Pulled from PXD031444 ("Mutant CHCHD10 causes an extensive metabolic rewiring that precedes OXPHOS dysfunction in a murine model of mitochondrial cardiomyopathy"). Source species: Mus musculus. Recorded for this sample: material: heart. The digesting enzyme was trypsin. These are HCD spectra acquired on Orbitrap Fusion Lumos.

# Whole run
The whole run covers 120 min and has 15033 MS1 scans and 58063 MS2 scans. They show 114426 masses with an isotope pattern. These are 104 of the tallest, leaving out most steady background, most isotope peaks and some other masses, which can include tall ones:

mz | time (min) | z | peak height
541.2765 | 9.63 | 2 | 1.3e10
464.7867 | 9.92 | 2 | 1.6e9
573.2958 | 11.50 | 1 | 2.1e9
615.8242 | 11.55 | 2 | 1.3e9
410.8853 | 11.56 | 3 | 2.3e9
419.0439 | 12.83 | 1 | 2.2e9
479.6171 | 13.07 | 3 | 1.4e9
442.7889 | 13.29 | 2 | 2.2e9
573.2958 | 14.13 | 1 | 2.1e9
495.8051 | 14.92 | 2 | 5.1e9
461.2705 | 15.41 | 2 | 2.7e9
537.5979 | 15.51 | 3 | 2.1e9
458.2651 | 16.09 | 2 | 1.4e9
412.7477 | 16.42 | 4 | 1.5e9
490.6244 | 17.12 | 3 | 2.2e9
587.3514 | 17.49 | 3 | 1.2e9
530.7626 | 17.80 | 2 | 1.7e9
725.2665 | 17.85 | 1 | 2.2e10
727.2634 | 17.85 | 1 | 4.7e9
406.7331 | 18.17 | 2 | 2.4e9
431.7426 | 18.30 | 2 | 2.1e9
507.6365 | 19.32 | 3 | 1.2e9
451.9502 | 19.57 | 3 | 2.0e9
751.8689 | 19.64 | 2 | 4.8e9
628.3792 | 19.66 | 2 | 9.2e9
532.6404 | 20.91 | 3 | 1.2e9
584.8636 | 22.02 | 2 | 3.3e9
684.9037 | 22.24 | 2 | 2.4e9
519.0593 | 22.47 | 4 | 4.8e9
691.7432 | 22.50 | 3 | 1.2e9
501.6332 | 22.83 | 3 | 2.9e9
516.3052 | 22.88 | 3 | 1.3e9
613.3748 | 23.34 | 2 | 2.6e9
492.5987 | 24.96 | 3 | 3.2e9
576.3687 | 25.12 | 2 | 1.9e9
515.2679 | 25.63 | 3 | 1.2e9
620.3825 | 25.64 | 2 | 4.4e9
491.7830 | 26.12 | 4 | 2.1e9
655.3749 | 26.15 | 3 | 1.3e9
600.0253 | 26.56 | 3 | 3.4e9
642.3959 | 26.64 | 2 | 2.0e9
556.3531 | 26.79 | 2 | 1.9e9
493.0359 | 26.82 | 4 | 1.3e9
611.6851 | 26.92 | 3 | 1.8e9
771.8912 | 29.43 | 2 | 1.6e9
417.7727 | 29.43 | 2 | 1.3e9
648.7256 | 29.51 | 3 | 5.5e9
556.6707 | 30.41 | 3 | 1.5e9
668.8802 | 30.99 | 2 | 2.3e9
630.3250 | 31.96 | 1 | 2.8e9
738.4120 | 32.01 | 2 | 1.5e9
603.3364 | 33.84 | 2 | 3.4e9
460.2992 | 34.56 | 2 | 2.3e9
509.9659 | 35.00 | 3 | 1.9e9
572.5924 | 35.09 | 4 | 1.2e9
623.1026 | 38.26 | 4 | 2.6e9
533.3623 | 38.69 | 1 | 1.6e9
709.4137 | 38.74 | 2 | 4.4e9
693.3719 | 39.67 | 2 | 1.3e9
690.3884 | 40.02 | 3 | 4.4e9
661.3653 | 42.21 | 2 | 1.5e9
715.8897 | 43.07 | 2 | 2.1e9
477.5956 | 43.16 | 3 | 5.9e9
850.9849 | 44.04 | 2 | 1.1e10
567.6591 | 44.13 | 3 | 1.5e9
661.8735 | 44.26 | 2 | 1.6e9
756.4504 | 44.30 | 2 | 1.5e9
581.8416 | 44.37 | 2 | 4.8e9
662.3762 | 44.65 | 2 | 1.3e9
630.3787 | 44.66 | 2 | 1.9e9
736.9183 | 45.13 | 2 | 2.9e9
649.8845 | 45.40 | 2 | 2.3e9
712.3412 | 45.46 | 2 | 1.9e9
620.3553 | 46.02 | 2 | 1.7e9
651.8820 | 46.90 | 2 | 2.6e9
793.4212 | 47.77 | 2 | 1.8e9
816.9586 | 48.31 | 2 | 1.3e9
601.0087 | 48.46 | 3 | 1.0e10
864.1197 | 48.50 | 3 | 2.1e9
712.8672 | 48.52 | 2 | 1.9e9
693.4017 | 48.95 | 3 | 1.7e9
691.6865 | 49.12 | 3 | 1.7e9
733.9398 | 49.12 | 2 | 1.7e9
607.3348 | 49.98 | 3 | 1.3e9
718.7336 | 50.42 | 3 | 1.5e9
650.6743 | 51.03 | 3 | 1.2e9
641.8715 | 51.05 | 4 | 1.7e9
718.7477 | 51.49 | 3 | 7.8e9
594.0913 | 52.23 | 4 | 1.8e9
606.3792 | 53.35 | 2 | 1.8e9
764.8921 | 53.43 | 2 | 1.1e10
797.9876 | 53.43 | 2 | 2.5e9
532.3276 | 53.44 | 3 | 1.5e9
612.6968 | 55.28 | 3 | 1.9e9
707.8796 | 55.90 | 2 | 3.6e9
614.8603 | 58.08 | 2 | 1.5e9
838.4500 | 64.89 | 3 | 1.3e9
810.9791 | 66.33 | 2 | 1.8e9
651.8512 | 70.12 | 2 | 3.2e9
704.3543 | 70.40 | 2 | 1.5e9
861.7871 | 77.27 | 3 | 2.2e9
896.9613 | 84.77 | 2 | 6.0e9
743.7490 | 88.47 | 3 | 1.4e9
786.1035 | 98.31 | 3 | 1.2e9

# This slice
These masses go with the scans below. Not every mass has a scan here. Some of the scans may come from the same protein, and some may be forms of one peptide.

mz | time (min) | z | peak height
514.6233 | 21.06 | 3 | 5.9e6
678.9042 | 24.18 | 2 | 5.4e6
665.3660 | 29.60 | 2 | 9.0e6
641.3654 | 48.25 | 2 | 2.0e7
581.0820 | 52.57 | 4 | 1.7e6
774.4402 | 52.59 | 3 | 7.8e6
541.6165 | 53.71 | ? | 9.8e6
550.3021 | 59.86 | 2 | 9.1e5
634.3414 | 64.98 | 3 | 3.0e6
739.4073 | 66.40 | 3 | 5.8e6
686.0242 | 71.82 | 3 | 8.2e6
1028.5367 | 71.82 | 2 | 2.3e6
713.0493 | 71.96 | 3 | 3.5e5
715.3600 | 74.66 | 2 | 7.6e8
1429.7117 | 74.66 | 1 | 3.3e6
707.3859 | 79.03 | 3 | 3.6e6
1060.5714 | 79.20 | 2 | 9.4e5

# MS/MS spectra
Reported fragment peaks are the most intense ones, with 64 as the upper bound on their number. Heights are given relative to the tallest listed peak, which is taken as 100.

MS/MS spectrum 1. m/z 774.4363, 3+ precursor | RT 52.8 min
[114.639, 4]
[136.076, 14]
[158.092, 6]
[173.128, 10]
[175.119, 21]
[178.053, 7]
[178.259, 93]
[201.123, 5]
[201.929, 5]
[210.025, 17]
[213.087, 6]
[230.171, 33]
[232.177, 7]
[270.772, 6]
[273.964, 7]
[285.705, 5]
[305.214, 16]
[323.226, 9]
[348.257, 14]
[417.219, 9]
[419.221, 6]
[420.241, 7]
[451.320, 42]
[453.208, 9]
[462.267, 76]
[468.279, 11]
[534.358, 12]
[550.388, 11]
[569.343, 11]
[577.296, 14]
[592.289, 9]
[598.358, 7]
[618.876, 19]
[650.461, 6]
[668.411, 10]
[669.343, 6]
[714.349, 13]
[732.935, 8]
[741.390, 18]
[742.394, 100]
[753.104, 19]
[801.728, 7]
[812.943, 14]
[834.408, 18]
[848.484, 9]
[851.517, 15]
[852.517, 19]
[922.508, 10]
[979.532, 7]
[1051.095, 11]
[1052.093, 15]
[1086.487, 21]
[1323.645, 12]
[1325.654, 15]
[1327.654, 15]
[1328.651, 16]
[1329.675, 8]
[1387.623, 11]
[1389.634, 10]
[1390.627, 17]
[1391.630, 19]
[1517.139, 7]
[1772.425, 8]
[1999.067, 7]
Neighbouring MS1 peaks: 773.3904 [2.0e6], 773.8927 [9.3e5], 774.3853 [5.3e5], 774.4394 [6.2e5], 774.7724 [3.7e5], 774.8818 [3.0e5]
Proposed peptide: (+304.21)-DGDK(+304.21)LVVEC(+57.02)VM(+15.99)K(+304.21)
Confidence in the match: 90%
Fragment ions: {"y1": 451.320, "b6++": 618.876, "precursor-CH4SO+++": 753.104, "cleaved tag": 305.214, "b9++": 812.943, "y2-CH4SO": 534.358, "b5++": 569.343, "b7++": 668.411, "b3": 592.289, "b8++": 732.935, "b1": 420.241, "y2": 598.358}

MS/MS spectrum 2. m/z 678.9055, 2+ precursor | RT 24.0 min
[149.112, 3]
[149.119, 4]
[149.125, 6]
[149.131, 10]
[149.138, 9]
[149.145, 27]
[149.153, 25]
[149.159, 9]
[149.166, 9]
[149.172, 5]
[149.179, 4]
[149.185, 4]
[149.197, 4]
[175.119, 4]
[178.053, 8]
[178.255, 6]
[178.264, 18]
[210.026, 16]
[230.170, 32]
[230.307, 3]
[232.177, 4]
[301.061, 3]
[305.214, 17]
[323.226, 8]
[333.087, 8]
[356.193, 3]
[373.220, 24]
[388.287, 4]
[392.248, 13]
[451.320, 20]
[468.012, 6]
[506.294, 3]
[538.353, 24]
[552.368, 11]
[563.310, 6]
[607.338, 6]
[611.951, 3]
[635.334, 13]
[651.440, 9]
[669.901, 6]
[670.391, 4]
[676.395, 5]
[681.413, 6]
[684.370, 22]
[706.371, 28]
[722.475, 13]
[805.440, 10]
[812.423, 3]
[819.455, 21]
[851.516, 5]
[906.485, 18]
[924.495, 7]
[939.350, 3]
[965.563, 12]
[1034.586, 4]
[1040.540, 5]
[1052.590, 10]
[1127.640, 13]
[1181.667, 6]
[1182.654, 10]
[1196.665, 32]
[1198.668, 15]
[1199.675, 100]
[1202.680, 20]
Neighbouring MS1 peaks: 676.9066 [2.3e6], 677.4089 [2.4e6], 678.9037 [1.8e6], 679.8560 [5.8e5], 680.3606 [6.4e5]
Proposed peptide: (+304.21)-SNEAISK(+304.21)
Confidence in the match: 99%
Fragment ions: {"b4": 706.371, "y2": 538.353, "b5": 819.455, "y1": 451.320, "b6": 906.485, "cleaved tag": 305.214, "b1": 392.248, "b3": 635.334, "y4": 722.475, "y6": 965.563, "y3": 651.440, "precursor-H2O++": 669.901, "a3": 607.338, "y5": 851.516, "precursor-NH3++": 670.391, "b2": 506.294}

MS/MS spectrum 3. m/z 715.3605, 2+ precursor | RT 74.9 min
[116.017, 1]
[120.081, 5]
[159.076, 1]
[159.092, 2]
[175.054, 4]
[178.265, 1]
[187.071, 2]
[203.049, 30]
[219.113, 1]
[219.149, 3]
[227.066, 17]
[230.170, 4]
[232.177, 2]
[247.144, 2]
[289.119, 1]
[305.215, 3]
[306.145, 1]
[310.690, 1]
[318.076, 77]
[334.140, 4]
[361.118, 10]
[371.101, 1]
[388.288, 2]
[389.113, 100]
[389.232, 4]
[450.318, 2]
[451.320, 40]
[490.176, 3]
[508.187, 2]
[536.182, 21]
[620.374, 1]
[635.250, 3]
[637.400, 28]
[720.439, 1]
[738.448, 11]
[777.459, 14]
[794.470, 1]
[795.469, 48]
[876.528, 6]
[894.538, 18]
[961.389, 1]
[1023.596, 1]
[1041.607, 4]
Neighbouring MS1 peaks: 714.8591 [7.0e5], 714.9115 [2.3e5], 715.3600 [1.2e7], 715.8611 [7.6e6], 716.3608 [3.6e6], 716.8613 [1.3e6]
Proposed peptide: (+42.01)-C(+57.02)DAFVGTWK(+304.21)
Confidence in the match: 99%
Fragment ions: {"b3": 389.113, "b2": 318.076, "y4": 795.469, "y1": 451.320, "b1": 203.049, "y2": 637.400, "b4": 536.182, "y5": 894.538, "y4-H2O": 777.459, "y3": 738.448, "a3": 361.118, "y5-H2O": 876.528, "immonium F": 120.081, "internal DAF": 334.140, "a1": 175.054, "y4-H2O++": 389.232, "y6": 1041.607, "cleaved tag": 305.215, "internal FV-CO": 219.149, "b5": 635.250, "immonium W": 159.092, "internal DA": 187.071, "a4": 508.187, "internal FV": 247.144, "y3-H2O": 720.439, "y6-H2O": 1023.596, "b8-H2O": 961.389, "internal AF": 219.113, "internal GT": 159.076, "b3-H2O": 371.101, "y2-NH3": 620.374}

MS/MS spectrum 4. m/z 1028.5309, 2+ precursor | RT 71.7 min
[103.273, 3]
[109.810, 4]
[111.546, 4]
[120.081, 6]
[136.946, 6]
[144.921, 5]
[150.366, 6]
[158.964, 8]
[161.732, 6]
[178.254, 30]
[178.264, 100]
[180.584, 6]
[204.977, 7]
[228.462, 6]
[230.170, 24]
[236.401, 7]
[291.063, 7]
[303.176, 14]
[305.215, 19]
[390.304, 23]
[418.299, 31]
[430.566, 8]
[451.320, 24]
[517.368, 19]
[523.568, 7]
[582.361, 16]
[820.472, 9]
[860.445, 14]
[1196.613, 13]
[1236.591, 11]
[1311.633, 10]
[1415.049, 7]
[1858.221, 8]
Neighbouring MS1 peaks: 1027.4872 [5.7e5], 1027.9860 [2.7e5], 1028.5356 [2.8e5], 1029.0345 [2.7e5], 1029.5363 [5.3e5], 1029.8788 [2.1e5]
Proposed peptide: (+304.21)-LVSSENFDDYMK(+304.21)
Confidence in the match: 99%
Fragment ions: {"b1": 418.299, "y1": 451.320, "a1": 390.304, "cleaved tag": 305.215, "b2": 517.368, "y2": 582.361, "y4": 860.445, "b8": 1196.613, "y7": 1236.591, "b9": 1311.633, "b5": 820.472, "immonium F": 120.081}

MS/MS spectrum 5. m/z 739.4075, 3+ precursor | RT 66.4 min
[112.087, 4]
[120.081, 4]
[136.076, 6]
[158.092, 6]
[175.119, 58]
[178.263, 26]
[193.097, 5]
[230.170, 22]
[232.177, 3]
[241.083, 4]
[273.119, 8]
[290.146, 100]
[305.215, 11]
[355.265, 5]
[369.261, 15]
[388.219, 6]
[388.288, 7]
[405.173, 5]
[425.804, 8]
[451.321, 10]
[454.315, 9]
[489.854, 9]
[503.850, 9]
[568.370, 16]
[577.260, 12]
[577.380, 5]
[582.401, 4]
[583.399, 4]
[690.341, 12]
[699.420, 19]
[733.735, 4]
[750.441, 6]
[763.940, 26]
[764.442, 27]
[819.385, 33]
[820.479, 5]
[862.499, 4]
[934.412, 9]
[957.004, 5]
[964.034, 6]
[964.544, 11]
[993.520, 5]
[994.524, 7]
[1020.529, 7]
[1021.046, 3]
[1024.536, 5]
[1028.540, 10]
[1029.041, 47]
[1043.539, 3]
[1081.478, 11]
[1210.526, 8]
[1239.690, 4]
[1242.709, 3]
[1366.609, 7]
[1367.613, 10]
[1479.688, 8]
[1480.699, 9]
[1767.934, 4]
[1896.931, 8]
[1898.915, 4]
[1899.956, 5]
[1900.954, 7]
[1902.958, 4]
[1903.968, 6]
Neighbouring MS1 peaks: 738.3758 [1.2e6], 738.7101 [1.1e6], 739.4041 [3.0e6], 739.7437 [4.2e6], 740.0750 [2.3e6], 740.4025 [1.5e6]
Proposed peptide: (+304.21)-K(+304.21)LGVEFDEITADDR
Confidence in the match: 99%
Fragment ions: {"y2": 290.146, "y1": 175.119, "y7": 819.385, "b8++ M+1": 764.442, "b8++": 763.940, "b7++": 699.420, "b5++": 568.370, "b1++": 369.261, "y6": 690.341, "y5": 577.260, "cleaved tag": 305.215, "b12++ M+1": 964.544, "y9": 1081.478, "y12 M+1": 1367.613, "b4++": 503.850, "y13 M+1": 1480.699, "b3++": 454.315, "y8": 934.412, "y10": 1210.526, "b2++": 425.804, "y2-NH3": 273.119, "y13": 1479.688, "y12": 1366.609, "y1-NH3": 158.092, "b12++": 964.034, "b9++": 820.479, "y3": 405.173, "immonium F": 120.081, "precursor-NH3+++": 733.735, "immonium R-NH3": 112.087, "b10-NH3++": 862.499}

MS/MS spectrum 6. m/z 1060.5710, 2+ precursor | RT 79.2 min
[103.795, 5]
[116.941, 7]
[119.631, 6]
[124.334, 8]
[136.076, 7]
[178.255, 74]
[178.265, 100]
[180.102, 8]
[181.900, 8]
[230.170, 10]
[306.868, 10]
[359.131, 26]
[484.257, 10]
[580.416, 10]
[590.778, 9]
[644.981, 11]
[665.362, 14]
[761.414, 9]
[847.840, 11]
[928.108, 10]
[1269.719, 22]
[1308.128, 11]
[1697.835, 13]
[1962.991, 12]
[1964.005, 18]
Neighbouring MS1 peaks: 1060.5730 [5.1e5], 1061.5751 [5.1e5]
Proposed peptide: (+304.21)-TMQGEGPQLLLSEAVSR
Confidence in the match: 60%
Fragment ions: {"y12": 1269.719, "b3": 665.362, "y16-NH3": 1697.835, "y7": 761.414}

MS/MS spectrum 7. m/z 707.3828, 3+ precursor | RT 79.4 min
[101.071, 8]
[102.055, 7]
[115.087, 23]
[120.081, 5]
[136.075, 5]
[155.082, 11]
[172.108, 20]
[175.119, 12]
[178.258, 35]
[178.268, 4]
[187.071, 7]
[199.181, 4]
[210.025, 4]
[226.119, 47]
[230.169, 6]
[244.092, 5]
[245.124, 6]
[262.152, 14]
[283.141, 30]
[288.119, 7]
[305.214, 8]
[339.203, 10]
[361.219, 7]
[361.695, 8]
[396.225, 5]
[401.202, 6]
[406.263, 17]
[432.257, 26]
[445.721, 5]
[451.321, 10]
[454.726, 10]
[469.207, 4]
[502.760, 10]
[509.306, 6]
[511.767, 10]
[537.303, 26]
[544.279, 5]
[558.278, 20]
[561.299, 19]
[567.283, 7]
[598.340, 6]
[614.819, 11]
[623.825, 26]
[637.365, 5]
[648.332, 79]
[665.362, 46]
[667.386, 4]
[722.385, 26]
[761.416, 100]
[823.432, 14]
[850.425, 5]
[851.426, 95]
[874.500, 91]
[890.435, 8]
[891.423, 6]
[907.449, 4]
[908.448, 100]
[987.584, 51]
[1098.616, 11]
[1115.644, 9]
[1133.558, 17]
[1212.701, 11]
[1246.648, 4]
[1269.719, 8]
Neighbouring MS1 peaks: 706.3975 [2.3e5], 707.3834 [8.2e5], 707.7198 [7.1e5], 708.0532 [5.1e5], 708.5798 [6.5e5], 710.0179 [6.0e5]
Proposed peptide: (+304.21)-TMQGEGPQLLLSEAVSR
Confidence in the match: 99%
Fragment ions: {"y7": 761.416, "b6": 908.448, "b5": 851.426, "y8": 874.500, "y6": 648.332, "y9": 987.584, "internal PQ": 226.119, "b3": 665.362, "internal GPQ": 283.141, "b2": 537.303, "b4": 722.385, "y4": 432.257, "y3-H2O++": 172.108, "y5": 561.299, "b8": 1133.558, "b1": 406.263, "a5": 823.432, "y2": 262.152, "y1": 175.119, "y11": 1212.701, "internal GP": 155.082, "y10-NH3": 1098.616, "internal PQL": 339.203, "y10": 1115.644, "cleaved tag": 305.214, "y12": 1269.719, "immonium Q": 101.071, "b6-H2O": 890.435, "internal SEA": 288.119, "internal GE": 187.071, "y3": 361.219, "immonium E": 102.055, "y2-NH3": 245.124, "y11-NH3++": 598.340, "b6-NH3": 891.423, "a2": 509.306, "internal LSEA": 401.202, "y5-NH3": 544.279, "a3": 637.365, "internal GPQL": 396.225, "internal GEG": 244.092, "b9": 1246.648}

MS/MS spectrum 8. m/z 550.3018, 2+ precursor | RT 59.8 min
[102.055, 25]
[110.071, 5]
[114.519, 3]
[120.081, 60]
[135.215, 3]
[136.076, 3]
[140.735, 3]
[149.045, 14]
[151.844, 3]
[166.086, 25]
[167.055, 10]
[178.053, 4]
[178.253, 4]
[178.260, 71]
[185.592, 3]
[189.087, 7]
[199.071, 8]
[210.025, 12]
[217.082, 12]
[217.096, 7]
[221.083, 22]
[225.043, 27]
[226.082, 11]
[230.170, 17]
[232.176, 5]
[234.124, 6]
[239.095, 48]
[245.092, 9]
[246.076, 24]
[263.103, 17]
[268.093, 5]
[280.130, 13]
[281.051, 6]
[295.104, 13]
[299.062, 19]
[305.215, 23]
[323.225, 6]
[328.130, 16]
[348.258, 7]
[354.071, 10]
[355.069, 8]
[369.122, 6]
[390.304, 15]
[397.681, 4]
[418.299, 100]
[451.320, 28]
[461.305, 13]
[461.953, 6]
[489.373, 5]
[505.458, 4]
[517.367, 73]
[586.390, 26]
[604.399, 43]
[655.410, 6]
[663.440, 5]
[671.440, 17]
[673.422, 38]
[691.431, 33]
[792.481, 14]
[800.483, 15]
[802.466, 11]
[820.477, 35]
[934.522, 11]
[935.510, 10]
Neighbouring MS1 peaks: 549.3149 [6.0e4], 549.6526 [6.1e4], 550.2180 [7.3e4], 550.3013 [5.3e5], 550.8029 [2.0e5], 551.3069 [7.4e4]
Compared with scan 4, the neutral mass is about 956.46 Da lighter. Shared peaks include that scan's b1, b2 and b5. Shifted by that mass: scan 4's y7 to 280.130 (y2 here).
Proposed peptide: (+304.21)-LVSSENF
Confidence in the match: 99%
Fragment ions: {"b1": 418.299, "b2": 517.367, "immonium F": 120.081, "b3": 604.399, "b4-H2O": 673.422, "b5": 820.477, "b4": 691.431, "b3-H2O": 586.390, "immonium E": 102.055, "y1": 166.086, "cleaved tag": 305.215, "y2-NH3": 263.103, "a1": 390.304, "a5": 792.481, "y2": 280.130, "internal SE": 217.082, "b5-H2O": 802.466, "b6": 934.522, "internal SE-H2O": 199.071, "internal SE-CO": 189.087, "a2": 489.373, "a4": 663.440}

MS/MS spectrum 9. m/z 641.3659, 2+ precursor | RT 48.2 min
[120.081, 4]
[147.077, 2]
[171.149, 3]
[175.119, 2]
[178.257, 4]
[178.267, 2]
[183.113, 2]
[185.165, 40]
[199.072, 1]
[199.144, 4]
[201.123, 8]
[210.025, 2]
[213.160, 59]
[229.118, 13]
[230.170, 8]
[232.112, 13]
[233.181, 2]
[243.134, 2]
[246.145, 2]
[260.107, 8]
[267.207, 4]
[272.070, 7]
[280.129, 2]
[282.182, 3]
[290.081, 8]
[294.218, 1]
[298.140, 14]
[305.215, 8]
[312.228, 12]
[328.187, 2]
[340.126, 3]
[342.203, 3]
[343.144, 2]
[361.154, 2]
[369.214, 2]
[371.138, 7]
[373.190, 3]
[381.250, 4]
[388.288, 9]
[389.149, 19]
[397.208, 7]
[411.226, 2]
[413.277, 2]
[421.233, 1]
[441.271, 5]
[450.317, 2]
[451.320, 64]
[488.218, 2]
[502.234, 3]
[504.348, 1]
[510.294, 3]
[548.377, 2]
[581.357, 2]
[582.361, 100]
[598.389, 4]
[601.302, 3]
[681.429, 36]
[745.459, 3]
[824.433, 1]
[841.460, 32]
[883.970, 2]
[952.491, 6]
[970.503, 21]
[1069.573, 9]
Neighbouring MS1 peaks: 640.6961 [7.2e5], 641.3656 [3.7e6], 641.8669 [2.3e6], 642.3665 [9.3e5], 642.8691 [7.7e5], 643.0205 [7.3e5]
Proposed peptide: LVVEC(+57.02)VMK(+304.21)
Confidence in the match: 99%
Fragment ions: {"y2": 582.361, "y1": 451.320, "b2": 213.160, "a2": 185.165, "y3": 681.429, "y4": 841.460, "y5": 970.503, "internal VEC(+57.02)": 389.149, "internal VE": 229.118, "internal C(+57.02)V-CO": 232.112, "b3": 312.228, "y6": 1069.573, "internal EC(+57.02)": 290.081, "cleaved tag": 305.215, "internal C(+57.02)V": 260.107, "internal VE-CO": 201.123, "internal VEC(+57.02)-H2O": 371.138, "internal EC(+57.02)-H2O": 272.070, "y5-H2O": 952.491, "b4": 441.271, "internal VV": 199.144, "internal VV-CO": 171.149, "b5": 601.302, "internal VVE": 328.187, "internal VVEC(+57.02)": 488.218, "a4": 413.277, "y4++": 421.233, "y4-NH3": 824.433, "b3-H2O": 294.218}

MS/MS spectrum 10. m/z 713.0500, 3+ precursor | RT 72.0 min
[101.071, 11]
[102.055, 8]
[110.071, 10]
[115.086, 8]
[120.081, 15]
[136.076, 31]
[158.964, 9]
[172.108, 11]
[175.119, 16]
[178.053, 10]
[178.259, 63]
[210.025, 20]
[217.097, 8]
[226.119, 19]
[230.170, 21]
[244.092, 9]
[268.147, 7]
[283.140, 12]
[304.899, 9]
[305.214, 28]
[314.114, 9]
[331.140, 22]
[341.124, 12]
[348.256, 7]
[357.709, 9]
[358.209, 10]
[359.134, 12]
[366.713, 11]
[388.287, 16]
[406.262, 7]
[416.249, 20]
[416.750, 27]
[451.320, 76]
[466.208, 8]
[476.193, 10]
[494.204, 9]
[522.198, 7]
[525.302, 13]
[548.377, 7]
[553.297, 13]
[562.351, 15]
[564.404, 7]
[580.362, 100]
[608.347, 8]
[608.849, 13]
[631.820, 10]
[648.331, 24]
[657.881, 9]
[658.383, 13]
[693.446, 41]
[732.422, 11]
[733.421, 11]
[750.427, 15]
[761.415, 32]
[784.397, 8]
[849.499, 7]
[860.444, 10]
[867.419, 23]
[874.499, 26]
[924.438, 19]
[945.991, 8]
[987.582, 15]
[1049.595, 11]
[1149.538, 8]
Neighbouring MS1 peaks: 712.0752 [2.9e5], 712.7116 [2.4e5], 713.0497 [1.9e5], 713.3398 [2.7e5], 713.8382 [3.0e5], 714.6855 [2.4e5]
Proposed peptide: (+304.21)-TM(+15.99)QGEGPQLLLSEAVSR at M+1
Confidence in the match: 99%
Fragment ions: {"y7": 761.415, "cleaved tag": 305.214, "y8": 874.499, "y6": 648.331, "b5": 867.419, "b6": 924.438, "y1": 175.119, "y9": 987.582, "b2": 553.297, "a2": 525.302, "y3-H2O++": 172.108, "immonium Q": 101.071, "b6-CH4SO": 860.444, "immonium E": 102.055, "b1": 406.262}

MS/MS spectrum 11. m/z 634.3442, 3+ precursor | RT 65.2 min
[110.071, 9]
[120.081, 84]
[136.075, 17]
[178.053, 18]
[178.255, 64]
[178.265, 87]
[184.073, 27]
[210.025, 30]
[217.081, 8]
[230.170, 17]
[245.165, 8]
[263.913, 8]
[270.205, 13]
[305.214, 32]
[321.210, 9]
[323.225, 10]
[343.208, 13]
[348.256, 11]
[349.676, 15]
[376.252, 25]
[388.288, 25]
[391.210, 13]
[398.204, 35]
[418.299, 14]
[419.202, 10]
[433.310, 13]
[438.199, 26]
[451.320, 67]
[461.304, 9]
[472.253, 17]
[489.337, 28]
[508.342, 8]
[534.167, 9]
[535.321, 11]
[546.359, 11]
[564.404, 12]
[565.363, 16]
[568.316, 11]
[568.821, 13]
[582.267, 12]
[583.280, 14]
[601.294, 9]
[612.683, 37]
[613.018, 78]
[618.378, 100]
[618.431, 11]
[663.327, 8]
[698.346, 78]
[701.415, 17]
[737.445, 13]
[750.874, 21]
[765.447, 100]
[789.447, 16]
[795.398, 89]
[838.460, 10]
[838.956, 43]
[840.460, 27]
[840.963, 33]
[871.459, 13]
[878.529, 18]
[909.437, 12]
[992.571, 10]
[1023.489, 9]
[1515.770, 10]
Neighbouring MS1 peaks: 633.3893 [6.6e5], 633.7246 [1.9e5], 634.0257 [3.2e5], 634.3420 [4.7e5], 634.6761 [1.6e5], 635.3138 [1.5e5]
Proposed peptide: (+304.21)-AIEFLNNPPEEAPR
Confidence in the match: 99%
Fragment ions: {"b4": 765.447, "b3": 618.378, "y7": 795.398, "immonium F": 120.081, "y6": 698.346, "y7++": 398.204, "cleaved tag": 305.214, "b2": 489.337, "internal NPPE": 438.199, "b1": 376.252, "b5": 878.529, "y4": 472.253, "y6++": 349.676, "y5-H2O": 583.280, "y3": 343.208, "y8": 909.437, "a1": 348.256, "b6": 992.571, "y9": 1023.489, "y5": 601.294}

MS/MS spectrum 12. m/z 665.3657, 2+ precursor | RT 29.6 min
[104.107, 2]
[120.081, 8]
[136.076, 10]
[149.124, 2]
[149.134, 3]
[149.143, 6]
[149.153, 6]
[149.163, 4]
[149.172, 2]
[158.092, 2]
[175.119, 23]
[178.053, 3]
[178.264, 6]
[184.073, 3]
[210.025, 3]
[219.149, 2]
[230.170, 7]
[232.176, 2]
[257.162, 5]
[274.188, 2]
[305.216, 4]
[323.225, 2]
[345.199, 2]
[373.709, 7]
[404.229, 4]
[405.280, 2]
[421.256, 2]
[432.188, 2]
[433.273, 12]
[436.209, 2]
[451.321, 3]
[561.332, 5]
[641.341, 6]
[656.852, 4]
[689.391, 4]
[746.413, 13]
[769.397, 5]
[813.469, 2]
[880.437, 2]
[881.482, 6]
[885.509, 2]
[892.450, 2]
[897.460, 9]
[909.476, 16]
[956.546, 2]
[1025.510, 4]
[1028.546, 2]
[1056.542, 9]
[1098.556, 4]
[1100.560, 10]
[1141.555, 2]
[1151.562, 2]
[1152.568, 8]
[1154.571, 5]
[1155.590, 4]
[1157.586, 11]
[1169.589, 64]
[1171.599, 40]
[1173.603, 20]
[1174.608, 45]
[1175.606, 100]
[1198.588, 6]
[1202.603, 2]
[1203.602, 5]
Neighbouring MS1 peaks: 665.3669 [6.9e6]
Proposed peptide: (+304.21)-QQQGYFVR
Confidence in the match: 99%
Fragment ions: {"y1": 175.119, "b5": 909.476, "b4": 746.413, "b1": 433.273, "immonium Y": 136.076, "b6": 1056.542, "y7": 897.460, "immonium F": 120.081, "y5": 641.341, "a5": 881.482, "b2": 561.332, "y6": 769.397, "y2-NH3": 257.162, "cleaved tag": 305.216, "y3-NH3": 404.229, "precursor-NH3++": 656.852, "b3": 689.391, "y1-NH3": 158.092, "a1": 405.280, "y3": 421.256, "y2": 274.188, "y7-NH3": 880.437, "a6": 1028.546, "b5-NH3": 892.450}

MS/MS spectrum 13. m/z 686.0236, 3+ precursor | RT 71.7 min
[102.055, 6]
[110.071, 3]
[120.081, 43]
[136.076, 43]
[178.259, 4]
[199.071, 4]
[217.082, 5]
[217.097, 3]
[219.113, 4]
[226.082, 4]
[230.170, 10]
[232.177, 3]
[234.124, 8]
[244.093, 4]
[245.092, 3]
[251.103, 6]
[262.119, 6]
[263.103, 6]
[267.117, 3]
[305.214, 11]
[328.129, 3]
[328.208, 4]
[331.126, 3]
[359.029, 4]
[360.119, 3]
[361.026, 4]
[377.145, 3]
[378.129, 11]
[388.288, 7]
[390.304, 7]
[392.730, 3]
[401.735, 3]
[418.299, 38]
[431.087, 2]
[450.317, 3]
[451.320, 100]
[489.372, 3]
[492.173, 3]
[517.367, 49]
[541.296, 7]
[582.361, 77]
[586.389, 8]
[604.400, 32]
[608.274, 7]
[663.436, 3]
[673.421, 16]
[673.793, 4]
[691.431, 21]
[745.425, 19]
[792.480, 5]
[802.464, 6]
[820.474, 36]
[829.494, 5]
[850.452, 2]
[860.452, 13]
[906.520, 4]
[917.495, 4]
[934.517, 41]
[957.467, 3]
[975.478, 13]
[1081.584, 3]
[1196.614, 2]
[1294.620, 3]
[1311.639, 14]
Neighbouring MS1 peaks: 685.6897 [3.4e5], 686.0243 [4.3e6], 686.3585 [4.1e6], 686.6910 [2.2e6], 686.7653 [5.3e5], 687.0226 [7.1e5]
The same neutral mass as scan 4, at another charge and at about the same time. Recurring here: scan 4's b1, b2, b5, b8, b9, y1, y2 and y4.
Proposed peptide: (+304.21)-LVSSENFDDYMK(+304.21)
Confidence in the match: 99%
Fragment ions: {"y1": 451.320, "y2": 582.361, "b2": 517.367, "immonium F": 120.081, "immonium Y": 136.076, "b6": 934.517, "b1": 418.299, "b5": 820.474, "b3": 604.400, "b4": 691.431, "y3": 745.425, "b4-H2O": 673.421, "b9": 1311.639, "y4": 860.452, "y5": 975.478, "cleaved tag": 305.214, "internal FDD": 378.129, "b3-H2O": 586.389, "internal NF-CO": 234.124, "a1": 390.304, "b5-H2O": 802.464, "immonium E": 102.055, "internal NF": 262.119, "internal FD": 263.103, "a5": 792.480, "internal SE": 217.082, "internal EN-H2O": 226.082, "internal SE-H2O": 199.071, "b6-NH3": 917.495, "a6": 906.520, "internal EN": 244.093, "a2": 489.372, "internal SEN": 331.126, "b9-NH3": 1294.620, "a4": 663.436, "internal NFDD": 492.173, "internal NFD": 377.145, "b7": 1081.584, "y5-H2O": 957.467, "b8": 1196.614}

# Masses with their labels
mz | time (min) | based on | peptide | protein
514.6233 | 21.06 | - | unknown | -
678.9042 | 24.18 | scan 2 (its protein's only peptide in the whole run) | (+304.21)-SNEAISK(+304.21) | Hacl1 (rests on one peptide)
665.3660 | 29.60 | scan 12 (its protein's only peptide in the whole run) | (+304.21)-QQQGYFVR | Plin5 (rests on one peptide)
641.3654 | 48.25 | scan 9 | LVVEC(+57.02)VMK(+304.21) | Fabp4
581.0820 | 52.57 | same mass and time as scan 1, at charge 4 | (+304.21)-DGDK(+304.21)LVVEC(+57.02)VM(+15.99)K(+304.21) | Fabp4
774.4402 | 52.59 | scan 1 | (+304.21)-DGDK(+304.21)LVVEC(+57.02)VM(+15.99)K(+304.21) | Fabp4
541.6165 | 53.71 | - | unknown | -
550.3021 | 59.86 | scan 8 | (+304.21)-LVSSENF | Fabp4
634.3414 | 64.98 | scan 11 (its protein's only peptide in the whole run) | (+304.21)-AIEFLNNPPEEAPR | Larp7 (rests on one peptide)
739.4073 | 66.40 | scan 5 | (+304.21)-K(+304.21)LGVEFDEITADDR | Fabp4
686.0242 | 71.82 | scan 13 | (+304.21)-LVSSENFDDYMK(+304.21) | Fabp4
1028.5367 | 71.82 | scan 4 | (+304.21)-LVSSENFDDYMK(+304.21) | Fabp4
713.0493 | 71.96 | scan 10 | (+304.21)-TM(+15.99)QGEGPQLLLSEAVSR at M+1 | Bag6
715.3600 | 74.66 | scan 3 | (+42.01)-C(+57.02)DAFVGTWK(+304.21) | Fabp4
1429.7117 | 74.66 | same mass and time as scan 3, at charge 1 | (+42.01)-C(+57.02)DAFVGTWK(+304.21) | Fabp4
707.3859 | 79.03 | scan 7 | (+304.21)-TMQGEGPQLLLSEAVSR | Bag6
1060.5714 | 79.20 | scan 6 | (+304.21)-TMQGEGPQLLLSEAVSR (uncertain) | Bag6, if the peptide is right

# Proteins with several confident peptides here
- Scans 1, 3, 4, 5, 8, 9 and 13: 6 peptides of Fatty acid-binding protein, adipocyte (Fabp4, P04117). These scans cover residues 2-22, 66-79 and 110-121 of its 132 residues.